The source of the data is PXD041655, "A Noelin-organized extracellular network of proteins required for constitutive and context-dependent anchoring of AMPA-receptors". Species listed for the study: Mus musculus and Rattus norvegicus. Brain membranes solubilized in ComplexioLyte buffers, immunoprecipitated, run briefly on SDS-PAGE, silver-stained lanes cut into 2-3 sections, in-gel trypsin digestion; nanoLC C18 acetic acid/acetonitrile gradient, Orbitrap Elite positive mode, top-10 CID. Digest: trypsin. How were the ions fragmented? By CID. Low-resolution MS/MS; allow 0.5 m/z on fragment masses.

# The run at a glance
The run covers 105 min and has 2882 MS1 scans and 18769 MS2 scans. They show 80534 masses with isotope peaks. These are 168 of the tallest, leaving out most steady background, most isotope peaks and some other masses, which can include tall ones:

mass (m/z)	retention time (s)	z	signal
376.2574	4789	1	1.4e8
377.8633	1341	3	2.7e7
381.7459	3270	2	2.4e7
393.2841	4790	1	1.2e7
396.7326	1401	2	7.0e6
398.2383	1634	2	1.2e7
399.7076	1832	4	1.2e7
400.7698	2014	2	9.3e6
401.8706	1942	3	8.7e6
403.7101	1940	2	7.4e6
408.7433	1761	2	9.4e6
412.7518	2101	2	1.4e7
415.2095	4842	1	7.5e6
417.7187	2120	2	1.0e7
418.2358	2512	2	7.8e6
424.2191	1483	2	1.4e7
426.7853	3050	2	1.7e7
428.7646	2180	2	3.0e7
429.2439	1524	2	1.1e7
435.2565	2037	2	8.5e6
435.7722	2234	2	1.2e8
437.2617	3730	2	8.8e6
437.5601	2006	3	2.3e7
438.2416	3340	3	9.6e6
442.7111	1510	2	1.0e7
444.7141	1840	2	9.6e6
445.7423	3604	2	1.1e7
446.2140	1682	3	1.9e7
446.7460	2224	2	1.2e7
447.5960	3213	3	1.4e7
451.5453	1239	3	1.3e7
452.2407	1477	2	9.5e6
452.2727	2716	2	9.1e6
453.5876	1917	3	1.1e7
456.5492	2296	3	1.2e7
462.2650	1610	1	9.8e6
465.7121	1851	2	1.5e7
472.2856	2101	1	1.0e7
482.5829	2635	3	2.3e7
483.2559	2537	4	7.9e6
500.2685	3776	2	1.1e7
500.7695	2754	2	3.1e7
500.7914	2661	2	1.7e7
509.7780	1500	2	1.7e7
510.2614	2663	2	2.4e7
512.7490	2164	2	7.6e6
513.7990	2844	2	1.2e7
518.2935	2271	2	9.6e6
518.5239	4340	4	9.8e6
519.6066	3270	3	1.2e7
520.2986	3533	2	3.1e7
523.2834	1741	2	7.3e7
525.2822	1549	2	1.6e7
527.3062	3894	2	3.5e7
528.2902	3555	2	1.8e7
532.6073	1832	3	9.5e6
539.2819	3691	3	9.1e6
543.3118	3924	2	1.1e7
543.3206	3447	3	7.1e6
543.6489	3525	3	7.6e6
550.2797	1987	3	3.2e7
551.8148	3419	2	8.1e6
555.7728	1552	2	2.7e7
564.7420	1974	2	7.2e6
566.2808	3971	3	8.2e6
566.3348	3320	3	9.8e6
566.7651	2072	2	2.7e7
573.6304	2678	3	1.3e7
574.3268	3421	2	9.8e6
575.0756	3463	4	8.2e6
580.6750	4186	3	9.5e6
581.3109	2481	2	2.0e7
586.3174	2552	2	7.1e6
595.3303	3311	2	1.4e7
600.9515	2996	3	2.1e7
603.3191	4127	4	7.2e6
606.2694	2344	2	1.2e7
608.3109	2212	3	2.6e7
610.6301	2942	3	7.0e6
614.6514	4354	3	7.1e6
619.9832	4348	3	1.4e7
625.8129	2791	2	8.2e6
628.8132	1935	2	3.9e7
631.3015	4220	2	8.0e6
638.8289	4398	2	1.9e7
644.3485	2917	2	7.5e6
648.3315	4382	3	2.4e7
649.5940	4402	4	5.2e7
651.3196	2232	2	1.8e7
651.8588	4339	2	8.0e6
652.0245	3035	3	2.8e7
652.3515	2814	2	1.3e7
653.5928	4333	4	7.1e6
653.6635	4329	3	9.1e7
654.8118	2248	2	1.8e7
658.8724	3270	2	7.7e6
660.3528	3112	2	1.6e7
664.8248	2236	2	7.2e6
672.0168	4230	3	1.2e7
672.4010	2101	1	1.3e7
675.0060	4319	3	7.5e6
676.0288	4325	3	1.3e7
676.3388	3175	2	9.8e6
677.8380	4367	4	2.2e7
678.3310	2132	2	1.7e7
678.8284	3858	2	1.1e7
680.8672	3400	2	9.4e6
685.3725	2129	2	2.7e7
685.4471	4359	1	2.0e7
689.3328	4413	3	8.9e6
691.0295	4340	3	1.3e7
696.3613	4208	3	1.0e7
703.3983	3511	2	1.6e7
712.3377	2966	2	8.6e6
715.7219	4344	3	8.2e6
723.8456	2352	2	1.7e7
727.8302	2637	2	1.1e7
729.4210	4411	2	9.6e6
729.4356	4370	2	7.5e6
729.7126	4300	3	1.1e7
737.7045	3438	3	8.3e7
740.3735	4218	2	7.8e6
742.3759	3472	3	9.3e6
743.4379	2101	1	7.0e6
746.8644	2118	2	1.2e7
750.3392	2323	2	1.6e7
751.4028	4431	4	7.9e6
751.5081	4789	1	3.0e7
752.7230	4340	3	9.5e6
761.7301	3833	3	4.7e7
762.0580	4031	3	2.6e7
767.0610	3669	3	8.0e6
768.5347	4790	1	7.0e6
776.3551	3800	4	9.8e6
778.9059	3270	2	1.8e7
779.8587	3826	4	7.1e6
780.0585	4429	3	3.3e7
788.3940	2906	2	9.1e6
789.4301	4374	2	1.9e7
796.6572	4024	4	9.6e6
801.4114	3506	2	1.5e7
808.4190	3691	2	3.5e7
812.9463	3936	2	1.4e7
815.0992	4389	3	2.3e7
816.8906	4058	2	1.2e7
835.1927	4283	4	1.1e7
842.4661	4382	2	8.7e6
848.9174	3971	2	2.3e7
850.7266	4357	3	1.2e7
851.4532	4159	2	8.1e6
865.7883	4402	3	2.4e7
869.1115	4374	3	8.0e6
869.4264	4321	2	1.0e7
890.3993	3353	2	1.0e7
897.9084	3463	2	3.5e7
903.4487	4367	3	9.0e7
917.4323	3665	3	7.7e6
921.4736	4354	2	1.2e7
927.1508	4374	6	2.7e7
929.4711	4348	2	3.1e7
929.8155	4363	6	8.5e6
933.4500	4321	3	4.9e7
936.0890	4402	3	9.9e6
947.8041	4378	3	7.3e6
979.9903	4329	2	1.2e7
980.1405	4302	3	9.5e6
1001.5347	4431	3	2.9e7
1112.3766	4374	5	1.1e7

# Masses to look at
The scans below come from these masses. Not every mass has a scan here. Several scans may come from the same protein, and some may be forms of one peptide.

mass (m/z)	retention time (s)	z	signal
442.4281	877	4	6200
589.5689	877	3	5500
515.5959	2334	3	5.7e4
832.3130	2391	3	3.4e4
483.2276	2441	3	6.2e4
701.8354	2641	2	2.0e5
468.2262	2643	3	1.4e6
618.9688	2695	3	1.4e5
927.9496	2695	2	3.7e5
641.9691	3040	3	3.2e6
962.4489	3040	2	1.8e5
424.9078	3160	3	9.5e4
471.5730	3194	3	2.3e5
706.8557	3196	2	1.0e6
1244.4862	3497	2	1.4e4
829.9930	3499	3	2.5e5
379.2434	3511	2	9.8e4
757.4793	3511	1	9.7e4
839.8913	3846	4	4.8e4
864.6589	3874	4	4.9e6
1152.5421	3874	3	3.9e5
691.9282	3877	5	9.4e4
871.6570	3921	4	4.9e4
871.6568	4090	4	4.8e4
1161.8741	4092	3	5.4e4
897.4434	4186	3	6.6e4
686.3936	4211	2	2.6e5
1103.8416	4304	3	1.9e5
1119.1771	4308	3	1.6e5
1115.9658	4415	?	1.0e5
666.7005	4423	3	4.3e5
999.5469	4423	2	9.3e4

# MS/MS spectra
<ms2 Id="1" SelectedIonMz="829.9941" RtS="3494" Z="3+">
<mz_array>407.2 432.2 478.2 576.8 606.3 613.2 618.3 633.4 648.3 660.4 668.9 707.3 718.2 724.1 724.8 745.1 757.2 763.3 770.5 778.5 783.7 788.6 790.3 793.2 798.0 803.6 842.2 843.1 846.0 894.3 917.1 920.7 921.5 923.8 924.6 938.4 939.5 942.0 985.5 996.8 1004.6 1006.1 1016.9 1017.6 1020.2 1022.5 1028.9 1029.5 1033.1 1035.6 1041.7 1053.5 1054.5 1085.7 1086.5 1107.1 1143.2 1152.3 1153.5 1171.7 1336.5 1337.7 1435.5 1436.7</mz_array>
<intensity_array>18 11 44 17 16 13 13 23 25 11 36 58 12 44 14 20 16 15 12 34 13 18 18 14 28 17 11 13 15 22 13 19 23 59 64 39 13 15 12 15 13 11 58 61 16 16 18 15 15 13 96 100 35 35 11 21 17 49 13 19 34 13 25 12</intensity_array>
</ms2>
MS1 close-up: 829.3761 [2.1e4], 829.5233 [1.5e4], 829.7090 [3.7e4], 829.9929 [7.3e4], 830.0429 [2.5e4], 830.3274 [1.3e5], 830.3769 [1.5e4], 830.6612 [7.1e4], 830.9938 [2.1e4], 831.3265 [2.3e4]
Proposed sequence: NADMSEDMQQDAVDC[Carbamidomethyl]ATQAMEK
How sure: very strong
Peaks accounted for: 1053.5 is y9; 1041.7 is b19++; 707.3 is y6; 1152.3 is y20++; 478.2 is y4; 938.4 is y8; 668.9 is b12++; 1054.5 is y9 isotope; 1336.5 is b12; 778.5 is y7; 798.0 is y14++; 648.3 is b6; 1435.5 is b13; 633.4 is b11++; 894.3 is b8; 1107.1 is b20++; 920.7 is y16++; 1171.7 is b21++; 407.2 is y3; 1028.9 is y18++; 576.8 is y10++; 606.3 is y5; 1022.5 is b9; 763.3 is b7; 942.0 is b17++; 939.5 is y8 isotope; 1337.7 is b12 isotope; 985.5 is y17++; 1436.7 is b13 isotope; 718.2 is b13++; 1006.1 is b18++; 432.2 is b4

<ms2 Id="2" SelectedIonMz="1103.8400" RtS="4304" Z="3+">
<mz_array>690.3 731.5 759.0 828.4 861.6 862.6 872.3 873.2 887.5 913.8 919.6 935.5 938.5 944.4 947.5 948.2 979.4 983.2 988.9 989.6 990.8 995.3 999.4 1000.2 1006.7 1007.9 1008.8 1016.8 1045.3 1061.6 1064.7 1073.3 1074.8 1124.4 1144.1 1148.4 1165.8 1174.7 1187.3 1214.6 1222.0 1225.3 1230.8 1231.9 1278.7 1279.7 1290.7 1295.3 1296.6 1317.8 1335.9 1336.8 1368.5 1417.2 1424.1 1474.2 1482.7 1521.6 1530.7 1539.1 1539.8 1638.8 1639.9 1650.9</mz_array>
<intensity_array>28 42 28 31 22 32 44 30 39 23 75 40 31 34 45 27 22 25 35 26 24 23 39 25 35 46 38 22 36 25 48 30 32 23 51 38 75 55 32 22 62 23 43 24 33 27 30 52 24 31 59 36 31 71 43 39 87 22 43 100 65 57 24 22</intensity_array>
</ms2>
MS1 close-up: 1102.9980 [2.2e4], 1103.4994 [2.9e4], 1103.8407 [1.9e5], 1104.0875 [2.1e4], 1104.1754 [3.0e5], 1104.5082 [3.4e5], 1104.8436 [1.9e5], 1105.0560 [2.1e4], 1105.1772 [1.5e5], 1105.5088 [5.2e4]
Proposed sequence: ESES[Dehydrated]C[Carbamidomethyl]DC[Carbamidomethyl]LQGFQLTHSLGGGTGSGMGTLLISK
How sure: very weak
Other candidates: ESESC[Carbamidomethyl]D[Dehydrated]C[Carbamidomethyl]LQGFQLTHSLGGGTGSGMGTLLISK (very weak); ES[Dehydrated]ESC[Carbamidomethyl]DC[Carbamidomethyl]LQGFQLTHSLGGGTGSGMGTLLISK (very weak); ESESC[Carbamidomethyl]DC[Carbamidomethyl]LQGFQLTHS[Dehydrated]LGGGTGSGMGTLLISK (very weak)
Positional isomers that this scan does not fully resolve.
Fragments explained for the first candidate: 1539.1 is b30++; 919.6 is y9; 1335.9 is y15; 1230.8 is y25++; 731.5 is y7; 887.5 is y19++; 1148.4 is b10; 1336.8 is y15 isotope; 1045.3 is b19++; 1006.7 is y10; 944.4 is y20++; 1278.7 is y14; 862.6 is y8; 1368.5 is y27++; 690.3 is b6; 1279.7 is y14 isotope; 989.6 is y10-NH3; 1124.4 is b21++; 1016.8 is b18++

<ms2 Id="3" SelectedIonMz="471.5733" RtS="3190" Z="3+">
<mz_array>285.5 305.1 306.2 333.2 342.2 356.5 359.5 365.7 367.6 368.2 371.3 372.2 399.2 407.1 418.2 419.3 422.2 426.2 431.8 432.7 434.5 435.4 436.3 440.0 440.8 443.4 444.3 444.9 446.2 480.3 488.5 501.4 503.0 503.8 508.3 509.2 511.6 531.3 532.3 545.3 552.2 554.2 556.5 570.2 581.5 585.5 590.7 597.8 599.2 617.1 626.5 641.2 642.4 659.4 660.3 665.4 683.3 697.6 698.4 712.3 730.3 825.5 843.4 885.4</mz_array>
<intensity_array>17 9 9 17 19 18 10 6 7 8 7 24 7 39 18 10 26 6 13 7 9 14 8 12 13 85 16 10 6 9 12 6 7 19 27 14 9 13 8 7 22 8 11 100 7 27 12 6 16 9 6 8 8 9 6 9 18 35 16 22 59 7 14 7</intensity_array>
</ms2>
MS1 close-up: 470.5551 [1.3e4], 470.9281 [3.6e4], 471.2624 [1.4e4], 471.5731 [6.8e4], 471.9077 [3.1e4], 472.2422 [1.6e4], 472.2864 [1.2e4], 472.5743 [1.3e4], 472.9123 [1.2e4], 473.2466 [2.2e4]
Proposed sequence: ITEDGTLLYTMR
How sure: strong
Peaks accounted for: 570.2 is y4; 730.3 is b7; 407.1 is y3; 422.2 is b8++; 712.3 is b7-H2O; 552.2 is y4-H2O; 503.8 is b9++; 342.2 is y5++; 683.3 is y5; 843.4 is b8; 617.1 is b6; 554.2 is b10++; 545.3 is b10-H2O++; 365.7 is b7++

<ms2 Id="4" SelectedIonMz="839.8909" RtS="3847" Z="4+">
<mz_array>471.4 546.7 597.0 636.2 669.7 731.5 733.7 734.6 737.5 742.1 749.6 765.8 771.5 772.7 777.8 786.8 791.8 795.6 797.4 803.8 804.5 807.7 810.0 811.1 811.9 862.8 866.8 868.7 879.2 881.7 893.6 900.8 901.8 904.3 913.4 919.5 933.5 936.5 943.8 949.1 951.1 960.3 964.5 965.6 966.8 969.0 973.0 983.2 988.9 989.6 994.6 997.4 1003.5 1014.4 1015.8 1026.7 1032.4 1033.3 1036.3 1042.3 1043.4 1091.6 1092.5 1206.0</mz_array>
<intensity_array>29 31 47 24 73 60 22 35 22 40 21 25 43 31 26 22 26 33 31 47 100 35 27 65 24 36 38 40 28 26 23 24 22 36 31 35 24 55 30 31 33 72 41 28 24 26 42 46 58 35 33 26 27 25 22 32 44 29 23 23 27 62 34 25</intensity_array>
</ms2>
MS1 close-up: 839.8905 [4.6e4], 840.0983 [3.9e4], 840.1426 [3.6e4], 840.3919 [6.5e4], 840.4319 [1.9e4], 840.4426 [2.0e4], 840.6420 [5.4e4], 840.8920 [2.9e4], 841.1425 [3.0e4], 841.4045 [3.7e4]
Proposed sequence: unknown

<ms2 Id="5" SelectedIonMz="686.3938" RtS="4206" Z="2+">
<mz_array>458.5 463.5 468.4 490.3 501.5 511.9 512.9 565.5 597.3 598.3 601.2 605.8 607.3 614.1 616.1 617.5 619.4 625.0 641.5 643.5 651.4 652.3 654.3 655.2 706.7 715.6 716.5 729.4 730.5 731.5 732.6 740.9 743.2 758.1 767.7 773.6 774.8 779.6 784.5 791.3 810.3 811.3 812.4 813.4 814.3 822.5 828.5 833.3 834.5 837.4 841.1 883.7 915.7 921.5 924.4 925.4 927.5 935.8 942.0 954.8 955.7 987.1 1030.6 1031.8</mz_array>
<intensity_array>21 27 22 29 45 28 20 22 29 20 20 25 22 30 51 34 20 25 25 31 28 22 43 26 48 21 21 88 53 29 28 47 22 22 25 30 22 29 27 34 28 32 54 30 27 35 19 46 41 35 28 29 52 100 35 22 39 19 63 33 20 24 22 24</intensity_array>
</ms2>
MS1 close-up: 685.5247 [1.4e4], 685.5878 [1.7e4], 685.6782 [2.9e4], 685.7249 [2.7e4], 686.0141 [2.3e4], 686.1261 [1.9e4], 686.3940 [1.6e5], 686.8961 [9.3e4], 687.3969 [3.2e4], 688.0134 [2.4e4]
Proposed sequence: no peptide assigned

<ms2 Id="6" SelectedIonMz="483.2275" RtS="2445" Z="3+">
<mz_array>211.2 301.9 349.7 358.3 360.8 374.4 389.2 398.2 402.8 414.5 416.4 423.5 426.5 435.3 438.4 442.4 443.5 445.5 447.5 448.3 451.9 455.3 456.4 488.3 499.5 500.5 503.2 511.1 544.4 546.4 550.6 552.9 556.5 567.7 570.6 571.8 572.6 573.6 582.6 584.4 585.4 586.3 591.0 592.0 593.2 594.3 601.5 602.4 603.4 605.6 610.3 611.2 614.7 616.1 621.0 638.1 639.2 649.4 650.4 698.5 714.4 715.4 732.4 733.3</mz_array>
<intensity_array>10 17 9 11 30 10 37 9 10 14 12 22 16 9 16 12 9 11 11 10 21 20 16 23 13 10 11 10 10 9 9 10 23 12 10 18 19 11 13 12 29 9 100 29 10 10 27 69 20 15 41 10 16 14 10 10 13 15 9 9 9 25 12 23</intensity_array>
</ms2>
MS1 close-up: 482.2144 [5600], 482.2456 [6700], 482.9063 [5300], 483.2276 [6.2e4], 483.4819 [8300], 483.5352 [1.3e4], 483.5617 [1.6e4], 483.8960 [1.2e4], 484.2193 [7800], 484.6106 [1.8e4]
Proposed sequence: EVDEQMLN[Deamidated]VQNK
How sure: weak
Other candidates: EVDEQ[Deamidated]MLNVQNK (weak)
Positional isomers that this scan does not fully resolve.
Fragments explained for the first candidate: 610.3 is y10++; 389.2 is y3; 488.3 is y4 or y8++; 732.4 is b6; 594.3 is b10++; 552.9 is y9++

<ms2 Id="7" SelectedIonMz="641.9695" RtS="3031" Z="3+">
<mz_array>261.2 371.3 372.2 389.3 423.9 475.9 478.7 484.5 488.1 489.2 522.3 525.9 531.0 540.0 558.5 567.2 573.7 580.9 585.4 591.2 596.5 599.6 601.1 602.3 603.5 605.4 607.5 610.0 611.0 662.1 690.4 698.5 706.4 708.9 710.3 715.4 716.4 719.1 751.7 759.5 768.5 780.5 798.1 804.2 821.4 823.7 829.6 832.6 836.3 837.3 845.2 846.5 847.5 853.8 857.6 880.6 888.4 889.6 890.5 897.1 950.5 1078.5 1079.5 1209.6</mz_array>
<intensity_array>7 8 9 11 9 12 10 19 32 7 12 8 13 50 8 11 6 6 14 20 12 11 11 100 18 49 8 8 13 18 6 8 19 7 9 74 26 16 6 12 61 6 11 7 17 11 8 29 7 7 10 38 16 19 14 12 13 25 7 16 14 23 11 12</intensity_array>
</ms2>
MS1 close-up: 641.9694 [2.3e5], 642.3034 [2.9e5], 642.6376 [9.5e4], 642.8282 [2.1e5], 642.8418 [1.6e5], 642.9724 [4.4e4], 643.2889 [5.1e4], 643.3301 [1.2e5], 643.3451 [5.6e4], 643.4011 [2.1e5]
Proposed sequence: MSMKEVDEQMLNVQNK
How sure: very strong
Peaks accounted for: 602.3 is y5; 715.4 is y6; 768.5 is b13++; 540.0 is b9++; 605.4 is b10++; 846.5 is y7; 488.1 is y8++; 832.6 is b14++; 716.4 is y6 isotope; 889.6 is b15++; 1078.5 is b9; 853.8 is y14++; 706.4 is b6; 662.1 is b11++; 603.5 is y5 isotope; 821.4 is b7; 847.5 is y7 isotope; 897.1 is y15++; 719.1 is b12++; 950.5 is b8; 880.6 is b15-H2O++; 1209.6 is b10; 596.5 is b10-H2O++; 759.5 is b13-H2O++; 475.9 is b8++; 389.3 is y3; 1079.5 is b9 isotope; 423.9 is y7++; 372.2 is y3-NH3; 610.0 is y10++; 525.9 is y13+++; 371.3 is y3-H2O; 607.5 is b5; 698.5 is y6-NH3; 829.6 is y7-NH3; 261.2 is y2

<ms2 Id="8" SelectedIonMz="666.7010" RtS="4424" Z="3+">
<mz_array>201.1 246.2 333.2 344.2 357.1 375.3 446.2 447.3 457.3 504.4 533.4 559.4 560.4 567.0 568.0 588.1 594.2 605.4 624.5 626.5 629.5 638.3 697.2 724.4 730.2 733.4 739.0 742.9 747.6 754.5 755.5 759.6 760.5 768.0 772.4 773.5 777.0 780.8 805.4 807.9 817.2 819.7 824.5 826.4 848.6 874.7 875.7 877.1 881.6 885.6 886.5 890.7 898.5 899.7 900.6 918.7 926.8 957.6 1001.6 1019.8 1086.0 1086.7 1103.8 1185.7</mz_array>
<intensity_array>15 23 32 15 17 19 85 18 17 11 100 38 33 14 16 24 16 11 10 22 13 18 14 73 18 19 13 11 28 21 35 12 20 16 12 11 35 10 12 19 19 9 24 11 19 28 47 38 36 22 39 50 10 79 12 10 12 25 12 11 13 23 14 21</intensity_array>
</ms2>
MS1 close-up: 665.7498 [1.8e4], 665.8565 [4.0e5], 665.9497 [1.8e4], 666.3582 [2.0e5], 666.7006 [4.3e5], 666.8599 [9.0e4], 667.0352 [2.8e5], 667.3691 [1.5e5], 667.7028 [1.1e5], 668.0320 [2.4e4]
Proposed sequence: TVFGVTTVLTMTTLSISAR
How sure: very strong
Peaks accounted for: 533.4 is y5; 446.2 is y4; 899.7 is y17++; 724.4 is b14-H2O++; 877.1 is b17++; 777.0 is b15++; 333.2 is y3; 747.6 is y7; 824.5 is b16-H2O++; 246.2 is y2; 626.5 is b12++; 848.6 is y8; 733.4 is b14++; 447.3 is y4 isotope; 768.0 is b15-H2O++; 201.1 is b2; 567.0 is b11-H2O++; 1001.6 is b10-H2O; 805.4 is b8; 826.4 is y16++; 504.4 is b5; 605.4 is b6; 1019.8 is b10; 918.7 is b9

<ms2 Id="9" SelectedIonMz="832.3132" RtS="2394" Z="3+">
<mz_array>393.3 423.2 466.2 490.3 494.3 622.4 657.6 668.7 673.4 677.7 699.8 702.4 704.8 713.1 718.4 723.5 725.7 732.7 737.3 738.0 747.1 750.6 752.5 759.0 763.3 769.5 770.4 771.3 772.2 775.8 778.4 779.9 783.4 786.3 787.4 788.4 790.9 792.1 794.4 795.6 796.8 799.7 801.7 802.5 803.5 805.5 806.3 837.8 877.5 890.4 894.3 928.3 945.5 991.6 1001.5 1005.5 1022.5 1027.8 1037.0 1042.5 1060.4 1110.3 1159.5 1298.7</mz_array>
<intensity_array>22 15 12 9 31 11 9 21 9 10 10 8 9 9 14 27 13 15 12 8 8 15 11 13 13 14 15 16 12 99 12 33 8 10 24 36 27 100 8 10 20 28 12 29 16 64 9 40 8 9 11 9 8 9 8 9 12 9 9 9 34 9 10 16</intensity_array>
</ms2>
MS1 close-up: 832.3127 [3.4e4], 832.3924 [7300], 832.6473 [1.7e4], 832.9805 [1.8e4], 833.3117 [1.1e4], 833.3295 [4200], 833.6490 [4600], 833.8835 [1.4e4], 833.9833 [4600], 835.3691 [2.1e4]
Relative to scan 1, this peptide measures about 6.96 Da heavier. Shared peaks include that scan's b7, b8, b9, b12++ and b13++. Moved by the same mass, divided by the ion's charge: scan 1's b20++ to 1110.3, y8 to 945.5, y9 to 1060.4, y14++ to 801.7.
Proposed sequence: NADMSEDMQQDAVDC[Trioxidation]ATQAM[Oxidation]EK
How sure: strong
Peaks accounted for: 775.8 is b14++; 1060.4 is y9; 494.3 is y4; 723.5 is y6; 668.7 is b12++; 423.2 is y3; 718.4 is b13++; 763.3 is b7; 801.7 is y14++; 1022.5 is b9; 737.3 is y13++; 622.4 is y5; 894.3 is b8; 1159.5 is y10; 1005.5 is b9-NH3; 1037.0 is b19++; 1042.5 is y9-H2O; 1110.3 is b20++; 928.3 is y8-NH3 or b17-H2O++; 673.4 is y12++; 945.5 is y8; 1001.5 is b18++; 794.4 is y7

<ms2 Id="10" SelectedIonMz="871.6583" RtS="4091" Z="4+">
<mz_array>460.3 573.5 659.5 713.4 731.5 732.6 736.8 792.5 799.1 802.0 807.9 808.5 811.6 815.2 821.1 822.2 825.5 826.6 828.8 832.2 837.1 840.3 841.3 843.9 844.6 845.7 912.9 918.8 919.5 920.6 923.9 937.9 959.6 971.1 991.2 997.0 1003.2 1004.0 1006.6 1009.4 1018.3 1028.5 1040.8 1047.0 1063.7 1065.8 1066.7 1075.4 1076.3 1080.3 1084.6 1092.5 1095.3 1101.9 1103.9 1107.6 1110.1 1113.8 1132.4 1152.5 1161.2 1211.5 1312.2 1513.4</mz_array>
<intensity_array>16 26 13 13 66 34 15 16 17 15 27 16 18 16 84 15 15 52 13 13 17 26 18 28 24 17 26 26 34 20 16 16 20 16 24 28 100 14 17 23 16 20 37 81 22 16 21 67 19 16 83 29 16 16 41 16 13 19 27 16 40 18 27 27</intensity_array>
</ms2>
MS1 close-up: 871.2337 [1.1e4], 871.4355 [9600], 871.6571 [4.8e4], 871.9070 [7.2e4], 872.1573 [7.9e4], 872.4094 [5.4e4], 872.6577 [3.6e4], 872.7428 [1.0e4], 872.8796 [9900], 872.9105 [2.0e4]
Proposed sequence: KESES[Formyl]C[Carbamidomethyl]DC[Carbamidomethyl]LQGFQLTHSLGGGTGSGMGTLLISK
How sure: very weak
Other candidates: KES[Formyl]ESC[Carbamidomethyl]DC[Carbamidomethyl]LQGFQLTHSLGGGTGSGMGTLLISK (very weak); [Formyl]-KESESC[Carbamidomethyl]DC[Carbamidomethyl]LQGFQLTHSLGGGTGSGMGTLLISK (very weak); K[Formyl]ESESC[Carbamidomethyl]DC[Carbamidomethyl]LQGFQLTHSLGGGTGSGMGTLLISK (very weak)
Positional isomers that this scan does not fully resolve.
Fragments explained for the first candidate: 821.1 is y25+++; 1084.6 is b31+++; 1075.4 is b18++; 731.5 is y7; 1103.9 is b19++; 732.6 is y7 isotope; 919.5 is y9; 807.9 is b22+++; 1132.4 is b20++; 573.5 is y5; 1063.7 is y11; 920.6 is y9 isotope; 1211.5 is b22++; 837.1 is y18++; 1006.6 is y10; 1018.3 is b17++; 460.3 is y4; 713.4 is y7-H2O; 1110.1 is y23++

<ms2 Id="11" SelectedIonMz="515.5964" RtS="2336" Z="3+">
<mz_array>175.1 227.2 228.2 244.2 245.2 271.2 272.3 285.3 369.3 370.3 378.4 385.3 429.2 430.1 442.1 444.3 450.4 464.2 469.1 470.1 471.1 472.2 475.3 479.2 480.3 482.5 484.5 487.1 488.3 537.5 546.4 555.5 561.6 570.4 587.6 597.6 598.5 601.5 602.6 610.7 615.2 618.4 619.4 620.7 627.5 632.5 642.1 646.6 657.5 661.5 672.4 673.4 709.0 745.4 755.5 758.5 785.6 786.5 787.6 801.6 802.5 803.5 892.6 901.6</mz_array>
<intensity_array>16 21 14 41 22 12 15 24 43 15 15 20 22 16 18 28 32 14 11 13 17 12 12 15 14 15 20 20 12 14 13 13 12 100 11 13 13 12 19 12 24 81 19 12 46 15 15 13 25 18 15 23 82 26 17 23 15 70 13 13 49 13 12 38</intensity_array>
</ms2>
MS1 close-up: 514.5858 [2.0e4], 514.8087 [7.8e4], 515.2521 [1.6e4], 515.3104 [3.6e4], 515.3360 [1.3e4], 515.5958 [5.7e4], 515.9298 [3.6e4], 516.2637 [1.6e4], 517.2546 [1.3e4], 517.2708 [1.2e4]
Proposed sequence: KYNPTWHC[Propionamide]IVGR
How sure: strong
Peaks accounted for: 570.4 is y9++; 709.0 is y11++; 618.4 is y5; 627.5 is y10++; 444.3 is y4; 657.5 is b10++; 619.4 is y5 isotope; 755.5 is y6; 175.1 is y1; 378.4 is y6++; 464.2 is b7++

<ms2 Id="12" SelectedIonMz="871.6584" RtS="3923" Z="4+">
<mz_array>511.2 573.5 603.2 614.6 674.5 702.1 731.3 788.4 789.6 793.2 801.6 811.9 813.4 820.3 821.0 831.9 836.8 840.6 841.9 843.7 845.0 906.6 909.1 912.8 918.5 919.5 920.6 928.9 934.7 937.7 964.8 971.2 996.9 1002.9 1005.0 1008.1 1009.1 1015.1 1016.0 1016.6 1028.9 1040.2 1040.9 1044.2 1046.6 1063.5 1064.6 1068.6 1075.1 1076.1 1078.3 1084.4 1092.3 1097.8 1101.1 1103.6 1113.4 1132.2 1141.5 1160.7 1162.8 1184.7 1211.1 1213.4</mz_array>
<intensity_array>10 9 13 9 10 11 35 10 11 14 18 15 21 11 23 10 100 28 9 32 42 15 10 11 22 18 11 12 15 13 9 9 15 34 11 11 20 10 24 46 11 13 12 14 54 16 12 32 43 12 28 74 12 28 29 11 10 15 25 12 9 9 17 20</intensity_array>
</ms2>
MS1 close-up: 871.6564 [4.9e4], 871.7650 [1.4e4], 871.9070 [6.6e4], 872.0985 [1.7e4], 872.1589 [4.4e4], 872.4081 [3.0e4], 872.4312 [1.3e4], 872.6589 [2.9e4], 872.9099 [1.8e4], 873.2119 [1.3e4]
Proposed sequence: KES[Formyl]ESC[Carbamidomethyl]DC[Carbamidomethyl]LQGFQLTHSLGGGTGSGMGTLLISK
How sure: very weak
Other candidates: KESES[Formyl]C[Carbamidomethyl]DC[Carbamidomethyl]LQGFQLTHSLGGGTGSGMGTLLISK (very weak); [Formyl]-KESESC[Carbamidomethyl]DC[Carbamidomethyl]LQGFQLTHSLGGGTGSGMGTLLISK (very weak); K[Formyl]ESESC[Carbamidomethyl]DC[Carbamidomethyl]LQGFQLTHSLGGGTGSGMGTLLISK (very weak)
Positional isomers that this scan does not fully resolve.
Fragments explained for the first candidate: 836.8 is y18++; 1084.4 is b31+++; 1046.6 is b30+++ or y11-NH3; 1075.1 is b18++; 731.3 is y7; 1211.1 is b22++; 1063.5 is y11; 1132.2 is b20++; 1064.6 is y11 isotope; 1160.7 is b21++; 1103.6 is b19++; 1008.1 is y21++; 674.5 is y6

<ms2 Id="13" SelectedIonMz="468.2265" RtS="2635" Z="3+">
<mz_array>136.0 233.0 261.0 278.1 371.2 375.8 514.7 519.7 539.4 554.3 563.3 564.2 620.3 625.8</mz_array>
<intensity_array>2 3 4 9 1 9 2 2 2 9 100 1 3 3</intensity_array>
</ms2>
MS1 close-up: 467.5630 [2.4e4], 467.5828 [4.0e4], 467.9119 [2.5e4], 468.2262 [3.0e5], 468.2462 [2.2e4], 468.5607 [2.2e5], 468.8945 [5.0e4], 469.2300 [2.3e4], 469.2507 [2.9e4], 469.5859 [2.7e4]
Proposed sequence: YNPTWHC[Carbamidomethyl]IVGR
How sure: strong
Peaks accounted for: 563.3 is y9++; 278.1 is b2; 375.8 is y9+++; 554.3 is y9-H2O++; 261.0 is b2-NH3; 620.3 is y10++; 514.7 is y8++

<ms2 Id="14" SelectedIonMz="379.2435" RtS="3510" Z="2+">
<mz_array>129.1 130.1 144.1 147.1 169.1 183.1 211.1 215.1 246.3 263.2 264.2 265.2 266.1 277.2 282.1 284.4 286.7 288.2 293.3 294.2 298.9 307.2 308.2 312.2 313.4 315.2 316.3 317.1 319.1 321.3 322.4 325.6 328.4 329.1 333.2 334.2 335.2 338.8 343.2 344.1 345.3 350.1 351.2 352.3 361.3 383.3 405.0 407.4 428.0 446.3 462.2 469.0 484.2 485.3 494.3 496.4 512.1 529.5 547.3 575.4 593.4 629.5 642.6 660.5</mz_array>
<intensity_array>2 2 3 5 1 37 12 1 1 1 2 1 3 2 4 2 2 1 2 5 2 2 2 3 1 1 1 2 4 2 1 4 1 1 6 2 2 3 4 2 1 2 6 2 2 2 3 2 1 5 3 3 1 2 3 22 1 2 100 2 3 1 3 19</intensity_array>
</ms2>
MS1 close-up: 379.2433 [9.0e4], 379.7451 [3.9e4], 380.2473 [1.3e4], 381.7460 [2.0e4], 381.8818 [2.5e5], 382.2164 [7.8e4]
Proposed sequence: LPTLSVK
How sure: strong
Peaks accounted for: 547.3 is y5; 183.1 is a2; 211.1 is b2; 333.2 is y3; 294.2 is b3-H2O; 446.3 is y4; 147.1 is y1; 593.4 is b6-H2O; 312.2 is b3; 494.3 is b5-H2O

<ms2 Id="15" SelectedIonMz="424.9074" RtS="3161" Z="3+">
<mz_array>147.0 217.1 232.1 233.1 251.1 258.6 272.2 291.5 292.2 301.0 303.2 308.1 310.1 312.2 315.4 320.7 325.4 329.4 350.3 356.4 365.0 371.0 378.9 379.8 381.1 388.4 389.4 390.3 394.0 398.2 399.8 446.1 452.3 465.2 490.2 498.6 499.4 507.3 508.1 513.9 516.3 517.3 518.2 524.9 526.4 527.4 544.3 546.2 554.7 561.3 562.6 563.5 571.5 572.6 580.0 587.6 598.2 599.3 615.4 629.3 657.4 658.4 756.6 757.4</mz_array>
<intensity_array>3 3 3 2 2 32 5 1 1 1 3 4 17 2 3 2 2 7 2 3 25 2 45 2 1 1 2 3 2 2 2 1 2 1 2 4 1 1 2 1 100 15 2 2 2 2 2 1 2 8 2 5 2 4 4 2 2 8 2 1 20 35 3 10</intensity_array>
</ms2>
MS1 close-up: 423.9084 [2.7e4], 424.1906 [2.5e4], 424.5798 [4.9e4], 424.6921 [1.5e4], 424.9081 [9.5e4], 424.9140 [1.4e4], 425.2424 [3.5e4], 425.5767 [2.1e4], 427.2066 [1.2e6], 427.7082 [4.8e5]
Proposed sequence: EQKEQ[Deamidated]LQKLK
How sure: weak
Other candidates: EQ[Deamidated]KEQLQKLK (very weak)
Positional isomers that this scan does not fully resolve.
Fragments explained for the first candidate: 516.3 is y4; 378.9 is b6++; 258.6 is y4++ or b4++; 517.3 is y4 isotope; 757.4 is b6; 572.6 is y9++; 147.0 is y1; 315.4 is y5++

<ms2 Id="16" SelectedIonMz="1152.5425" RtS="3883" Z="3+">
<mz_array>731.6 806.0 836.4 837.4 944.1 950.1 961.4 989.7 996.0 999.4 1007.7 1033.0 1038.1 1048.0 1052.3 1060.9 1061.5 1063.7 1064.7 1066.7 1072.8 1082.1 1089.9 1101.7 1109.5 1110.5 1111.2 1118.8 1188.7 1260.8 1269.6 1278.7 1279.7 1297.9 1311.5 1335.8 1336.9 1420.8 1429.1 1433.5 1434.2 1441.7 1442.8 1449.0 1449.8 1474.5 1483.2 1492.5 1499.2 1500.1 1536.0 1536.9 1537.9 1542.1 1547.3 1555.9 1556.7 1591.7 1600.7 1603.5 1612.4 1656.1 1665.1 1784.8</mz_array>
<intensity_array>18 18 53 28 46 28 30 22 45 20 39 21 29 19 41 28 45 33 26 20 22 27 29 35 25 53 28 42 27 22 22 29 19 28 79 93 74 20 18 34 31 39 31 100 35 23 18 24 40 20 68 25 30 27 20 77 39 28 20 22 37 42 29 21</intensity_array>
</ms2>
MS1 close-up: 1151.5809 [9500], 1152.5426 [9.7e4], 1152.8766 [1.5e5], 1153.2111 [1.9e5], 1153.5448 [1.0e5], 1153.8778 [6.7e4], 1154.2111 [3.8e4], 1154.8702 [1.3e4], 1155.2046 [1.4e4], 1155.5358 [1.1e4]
Proposed sequence: KESESC[Carbamidomethyl]DC[Carbamidomethyl]LQGFQLTHSLGGGTGSGMGTLLISK
How sure: very strong
Peaks accounted for: 1335.8 is y15; 1336.9 is y15 isotope; 1536.0 is y17; 1110.5 is y23++; 836.4 is b7; 944.1 is y20++; 1441.7 is b12; 1063.7 is y11; 1442.8 is b12 isotope; 1089.9 is b19++; 1278.7 is y14; 1038.1 is y30+++; 837.4 is b7 isotope; 1060.9 is b18++ or y31-H2O+++; 1297.9 is b25++; 1082.1 is y22++; 1064.7 is y11 isotope; 1109.5 is b9; 1536.9 is y17 isotope; 989.7 is y10-NH3; 1072.8 is y22-H2O++; 1279.7 is y14 isotope; 731.6 is y7

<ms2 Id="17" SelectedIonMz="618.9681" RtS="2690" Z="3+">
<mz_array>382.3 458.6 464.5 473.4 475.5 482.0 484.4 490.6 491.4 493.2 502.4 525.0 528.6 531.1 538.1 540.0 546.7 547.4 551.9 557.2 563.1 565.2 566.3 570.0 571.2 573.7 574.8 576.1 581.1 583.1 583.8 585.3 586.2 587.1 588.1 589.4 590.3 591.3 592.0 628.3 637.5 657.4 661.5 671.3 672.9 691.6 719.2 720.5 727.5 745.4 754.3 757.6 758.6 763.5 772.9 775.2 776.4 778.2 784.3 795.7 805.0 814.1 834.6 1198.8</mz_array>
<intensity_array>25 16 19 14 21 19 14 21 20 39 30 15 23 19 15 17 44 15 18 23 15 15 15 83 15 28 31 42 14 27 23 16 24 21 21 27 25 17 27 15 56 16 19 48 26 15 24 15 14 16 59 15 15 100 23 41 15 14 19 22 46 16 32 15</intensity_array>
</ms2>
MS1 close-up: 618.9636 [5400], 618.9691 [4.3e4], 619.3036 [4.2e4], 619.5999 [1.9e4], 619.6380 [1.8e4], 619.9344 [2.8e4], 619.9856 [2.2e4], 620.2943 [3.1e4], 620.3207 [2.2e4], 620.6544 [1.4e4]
Proposed sequence: NNTYAPTATSYTPNLAR
How sure: very strong
Peaks accounted for: 763.5 is y14++; 570.0 is y5; 671.3 is y6; 493.2 is b4; 834.6 is y7; 502.4 is b10-H2O++; 745.4 is b7-NH3; 814.1 is y15++; 547.4 is y10++; 571.2 is y5 isotope; 473.4 is y4

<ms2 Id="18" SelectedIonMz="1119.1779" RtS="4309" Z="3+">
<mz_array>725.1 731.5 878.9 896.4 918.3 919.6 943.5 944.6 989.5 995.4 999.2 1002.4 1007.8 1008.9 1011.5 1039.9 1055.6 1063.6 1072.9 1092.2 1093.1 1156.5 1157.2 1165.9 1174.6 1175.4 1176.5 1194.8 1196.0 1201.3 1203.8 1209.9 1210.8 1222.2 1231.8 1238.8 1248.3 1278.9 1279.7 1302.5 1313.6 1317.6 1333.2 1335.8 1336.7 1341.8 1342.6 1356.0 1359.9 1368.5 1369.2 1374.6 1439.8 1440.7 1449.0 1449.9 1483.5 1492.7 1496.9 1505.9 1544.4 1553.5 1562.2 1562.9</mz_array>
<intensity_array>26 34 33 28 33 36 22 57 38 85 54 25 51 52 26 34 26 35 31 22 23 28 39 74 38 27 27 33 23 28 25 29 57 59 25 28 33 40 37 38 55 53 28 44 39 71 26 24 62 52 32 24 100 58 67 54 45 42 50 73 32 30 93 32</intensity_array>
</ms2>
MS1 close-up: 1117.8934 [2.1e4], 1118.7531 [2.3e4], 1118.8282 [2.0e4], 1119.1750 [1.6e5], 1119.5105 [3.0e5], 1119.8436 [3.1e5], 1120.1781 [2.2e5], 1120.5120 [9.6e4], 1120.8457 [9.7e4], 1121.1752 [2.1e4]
Proposed sequence: [Formyl]-ESESC[Carbamidomethyl]DC[Carbamidomethyl]LQGFQLTHSLGGGTGSGMGTLLISK
How sure: very weak
Other candidates: ESES[Formyl]C[Carbamidomethyl]DC[Carbamidomethyl]LQGFQLTHSLGGGTGSGMGTLLISK (very weak); ES[Formyl]ESC[Carbamidomethyl]DC[Carbamidomethyl]LQGFQLTHSLGGGTGSGMGTLLISK (very weak)
Positional isomers that this scan does not fully resolve.
Fragments explained for the first candidate: 1341.8 is b26++ or b11; 1449.0 is y16 or b28++; 1368.5 is y27++; 1335.8 is y15; 1278.9 is y14; 1336.7 is y15 isotope; 1279.7 is y14 isotope; 919.6 is y9; 1063.6 is y11; 731.5 is y7; 896.4 is b7; 1238.8 is b24-H2O++; 1176.5 is b10-H2O; 725.1 is y16++; 1002.4 is b17-H2O++; 1203.8 is y13-H2O

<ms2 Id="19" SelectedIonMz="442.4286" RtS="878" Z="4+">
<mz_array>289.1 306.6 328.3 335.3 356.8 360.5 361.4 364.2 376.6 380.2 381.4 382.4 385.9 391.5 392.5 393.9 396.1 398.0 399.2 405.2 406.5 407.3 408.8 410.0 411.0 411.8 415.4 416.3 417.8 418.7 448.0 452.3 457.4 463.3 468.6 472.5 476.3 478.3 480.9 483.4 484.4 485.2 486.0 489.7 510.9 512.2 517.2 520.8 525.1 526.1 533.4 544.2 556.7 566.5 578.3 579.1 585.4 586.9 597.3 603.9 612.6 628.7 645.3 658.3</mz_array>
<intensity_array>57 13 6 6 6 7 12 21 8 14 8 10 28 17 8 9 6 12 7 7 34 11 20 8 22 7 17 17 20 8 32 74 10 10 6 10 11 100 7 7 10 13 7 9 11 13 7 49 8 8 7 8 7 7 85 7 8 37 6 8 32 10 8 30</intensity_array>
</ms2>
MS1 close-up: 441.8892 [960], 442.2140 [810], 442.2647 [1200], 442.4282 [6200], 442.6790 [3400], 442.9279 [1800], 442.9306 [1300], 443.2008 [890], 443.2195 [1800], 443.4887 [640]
Proposed sequence: STHTHSC[Carbamidomethyl]SAADC[Carbamidomethyl]YNR
How sure: very strong
Peaks accounted for: 578.3 is b11++; 452.3 is y3; 289.1 is y2; 520.8 is b10++; 406.5 is b7++; 658.3 is b12++; 485.2 is b9++

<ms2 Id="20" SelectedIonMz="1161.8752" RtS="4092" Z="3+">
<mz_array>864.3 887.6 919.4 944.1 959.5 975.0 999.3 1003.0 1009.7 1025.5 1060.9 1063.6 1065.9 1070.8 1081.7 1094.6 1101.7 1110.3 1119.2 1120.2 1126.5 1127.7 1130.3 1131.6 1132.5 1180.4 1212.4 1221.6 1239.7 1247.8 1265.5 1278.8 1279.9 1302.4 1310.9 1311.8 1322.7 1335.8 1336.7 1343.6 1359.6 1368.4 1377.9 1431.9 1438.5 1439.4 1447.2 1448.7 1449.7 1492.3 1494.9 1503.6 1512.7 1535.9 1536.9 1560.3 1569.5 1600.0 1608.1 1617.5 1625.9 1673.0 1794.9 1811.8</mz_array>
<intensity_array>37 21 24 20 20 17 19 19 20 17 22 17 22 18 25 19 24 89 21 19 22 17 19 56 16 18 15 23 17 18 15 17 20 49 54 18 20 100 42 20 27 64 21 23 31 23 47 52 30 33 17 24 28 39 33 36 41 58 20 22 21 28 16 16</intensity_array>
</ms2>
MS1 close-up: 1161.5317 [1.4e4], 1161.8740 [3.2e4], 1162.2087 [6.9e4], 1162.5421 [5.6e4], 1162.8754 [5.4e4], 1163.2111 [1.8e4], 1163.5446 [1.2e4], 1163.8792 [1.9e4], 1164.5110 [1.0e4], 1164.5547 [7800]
Proposed sequence: [Formyl]-KESESC[Carbamidomethyl]DC[Carbamidomethyl]LQGFQLTHSLGGGTGSGMGTLLISK
How sure: very weak
Other candidates: KES[Formyl]ESC[Carbamidomethyl]DC[Carbamidomethyl]LQGFQLTHSLGGGTGSGMGTLLISK (very weak); KESES[Formyl]C[Carbamidomethyl]DC[Carbamidomethyl]LQGFQLTHSLGGGTGSGMGTLLISK (very weak); K[Formyl]ESESC[Carbamidomethyl]DC[Carbamidomethyl]LQGFQLTHSLGGGTGSGMGTLLISK (very weak)
Positional isomers that this scan does not fully resolve.
Fragments explained for the first candidate: 1335.8 is y15; 1110.3 is y23++; 1368.4 is y27++; 1600.0 is y31++; 1310.9 is y26++; 1448.7 is y28++ or y16; 1447.2 is b28-H2O++; 1336.7 is y15 isotope; 1569.5 is b30++; 1535.9 is y17; 864.3 is b7; 1560.3 is b30-H2O++; 1536.9 is y17 isotope; 1512.7 is b29++; 1673.0 is y18; 1081.7 is y22++; 919.4 is y9; 1221.6 is y13; 887.6 is y19++; 1625.9 is b31++; 1009.7 is b17-H2O++; 944.1 is y20++; 1322.7 is b11; 1094.6 is b19-H2O++; 975.0 is b16++; 1239.7 is b23++; 1278.8 is y14; 1063.6 is y11; 1811.8 is b15; 1265.5 is b10

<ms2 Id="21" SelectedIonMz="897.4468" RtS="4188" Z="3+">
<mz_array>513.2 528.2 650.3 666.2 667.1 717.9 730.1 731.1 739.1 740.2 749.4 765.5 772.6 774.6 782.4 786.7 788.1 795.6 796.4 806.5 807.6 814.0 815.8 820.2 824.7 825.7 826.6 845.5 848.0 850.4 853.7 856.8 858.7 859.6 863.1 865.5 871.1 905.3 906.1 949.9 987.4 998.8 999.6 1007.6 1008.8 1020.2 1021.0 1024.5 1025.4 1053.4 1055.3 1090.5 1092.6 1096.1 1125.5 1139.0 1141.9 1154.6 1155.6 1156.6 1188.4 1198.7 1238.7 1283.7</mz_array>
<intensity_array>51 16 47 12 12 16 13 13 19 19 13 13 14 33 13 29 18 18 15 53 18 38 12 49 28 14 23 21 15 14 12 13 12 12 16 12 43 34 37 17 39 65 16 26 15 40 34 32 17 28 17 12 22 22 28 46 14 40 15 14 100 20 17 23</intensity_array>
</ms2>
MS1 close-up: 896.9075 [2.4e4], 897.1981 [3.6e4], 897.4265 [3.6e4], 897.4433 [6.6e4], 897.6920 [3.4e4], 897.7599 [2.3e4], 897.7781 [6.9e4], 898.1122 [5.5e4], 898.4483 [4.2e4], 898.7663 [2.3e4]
Proposed sequence: LTTPTYGD[Dehydrated]LNHLVSATMSGVTTC[Carbamidomethyl]LR
How sure: very weak
Other candidates: LTTPTYGDLNHLVS[Dehydrated]ATMSGVTTC[Carbamidomethyl]LR (very weak); LTTPT[Dehydrated]YGDLNHLVSATMSGVTTC[Carbamidomethyl]LR (very weak)
Positional isomers that this scan does not fully resolve.
Fragments explained for the first candidate: 1188.4 is y22++; 806.5 is y7; 650.3 is y5; 774.6 is b15-H2O++; 1024.5 is y9; 1125.5 is y10; 1007.6 is y19++; 1283.7 is y12; 807.6 is y7 isotope; 1025.4 is y9 isotope; 1238.7 is y23++; 749.4 is y6

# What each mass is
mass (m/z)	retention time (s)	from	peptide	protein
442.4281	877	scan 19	STHTHSC[Carbamidomethyl]SAADC[Carbamidomethyl]YNR	Shfl
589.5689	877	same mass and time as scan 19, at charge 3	STHTHSC[Carbamidomethyl]SAADC[Carbamidomethyl]YNR	Shfl
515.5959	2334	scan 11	KYNPTWHC[Propionamide]IVGR	Dynll2 (or a close relative)
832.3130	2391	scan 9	NADMSEDMQQDAVDC[Trioxidation]ATQAM[Oxidation]EK	Dynll2
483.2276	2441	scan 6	EVDEQMLN[Deamidated]VQNK (site uncertain)	Tubb2a (or a close relative)
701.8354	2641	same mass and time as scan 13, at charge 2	YNPTWHC[Carbamidomethyl]IVGR	Dynll2 (or a close relative)
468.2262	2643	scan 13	YNPTWHC[Carbamidomethyl]IVGR	Dynll2 (or a close relative)
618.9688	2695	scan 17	NNTYAPTATSYTPNLAR	Gabra1
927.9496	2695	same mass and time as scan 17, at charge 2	NNTYAPTATSYTPNLAR	Gabra1
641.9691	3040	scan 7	MSMKEVDEQMLNVQNK	Tubb2a (or a close relative)
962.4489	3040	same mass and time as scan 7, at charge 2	MSMKEVDEQMLNVQNK	Tubb2a (or a close relative)
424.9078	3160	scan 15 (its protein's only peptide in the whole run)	EQKEQ[Deamidated]LQKLK (only a guess)	Ylpm1, if the peptide is right (rests on one peptide)
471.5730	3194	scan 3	ITEDGTLLYTMR	Gabra1
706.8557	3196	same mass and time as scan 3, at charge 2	ITEDGTLLYTMR	Gabra1
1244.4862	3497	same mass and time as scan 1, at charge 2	NADMSEDMQQDAVDC[Carbamidomethyl]ATQAMEK	Dynll2
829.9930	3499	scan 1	NADMSEDMQQDAVDC[Carbamidomethyl]ATQAMEK	Dynll2
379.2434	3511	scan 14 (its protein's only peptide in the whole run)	LPTLSVK	Fer1l5 (rests on one peptide)
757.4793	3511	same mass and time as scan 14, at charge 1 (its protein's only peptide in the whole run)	LPTLSVK	Fer1l5 (rests on one peptide)
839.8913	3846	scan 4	unassigned	-
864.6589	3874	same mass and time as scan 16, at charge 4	KESESC[Carbamidomethyl]DC[Carbamidomethyl]LQGFQLTHSLGGGTGSGMGTLLISK	Tubb2a (or a close relative)
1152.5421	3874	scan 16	KESESC[Carbamidomethyl]DC[Carbamidomethyl]LQGFQLTHSLGGGTGSGMGTLLISK	Tubb2a (or a close relative)
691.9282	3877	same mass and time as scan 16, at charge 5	KESESC[Carbamidomethyl]DC[Carbamidomethyl]LQGFQLTHSLGGGTGSGMGTLLISK	Tubb2a (or a close relative)
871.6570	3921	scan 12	KES[Formyl]ESC[Carbamidomethyl]DC[Carbamidomethyl]LQGFQLTHSLGGGTGSGMGTLLISK (only a guess)	Tubb2a (or a close relative), if the peptide is right
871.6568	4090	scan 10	KESES[Formyl]C[Carbamidomethyl]DC[Carbamidomethyl]LQGFQLTHSLGGGTGSGMGTLLISK (only a guess)	Tubb2a (or a close relative), if the peptide is right
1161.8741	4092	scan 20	[Formyl]-KESESC[Carbamidomethyl]DC[Carbamidomethyl]LQGFQLTHSLGGGTGSGMGTLLISK (site uncertain)	Tubb2a (or a close relative)
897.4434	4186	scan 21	LTTPTYGD[Dehydrated]LNHLVSATMSGVTTC[Carbamidomethyl]LR (only a guess)	Tubb2a (or a close relative), if the peptide is right
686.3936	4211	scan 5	unassigned	-
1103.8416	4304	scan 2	ESES[Dehydrated]C[Carbamidomethyl]DC[Carbamidomethyl]LQGFQLTHSLGGGTGSGMGTLLISK (only a guess)	Tubb2a (or a close relative), if the peptide is right
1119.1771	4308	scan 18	[Formyl]-ESESC[Carbamidomethyl]DC[Carbamidomethyl]LQGFQLTHSLGGGTGSGMGTLLISK (only a guess)	Tubb2a (or a close relative), if the peptide is right
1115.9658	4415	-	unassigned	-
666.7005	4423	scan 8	TVFGVTTVLTMTTLSISAR	Gabra1 (or a close relative)
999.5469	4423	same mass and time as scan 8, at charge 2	TVFGVTTVLTMTTLSISAR	Gabra1 (or a close relative)

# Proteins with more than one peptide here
- Scans 1, 9, 11 and 13: 3 peptides of Dynein light chain 2, cytoplasmic (Dynll2, Q9D0M5). These scans cover residues 10-31 and 49-60 of its 89 residues. 2 of the peptides could also come from a close relative.
- Scans 3, 8 and 17: 3 peptides of Gamma-aminobutyric acid receptor subunit alpha-1 (Gabra1, P62812). These scans cover residues 147-158, 282-300 and 364-380 of its 455 residues. 1 of the peptides could also come from a close relative.
- Scans 6, 7, 16 and 20: 3 peptides of Tubulin beta-2A chain (Tubb2a, Q7TMM9). These scans cover residues 122-154 and 321-336 of its 445 residues. Each could also come from a close relative. Scans 2, 10, 12, 18 and 21 may belong here too.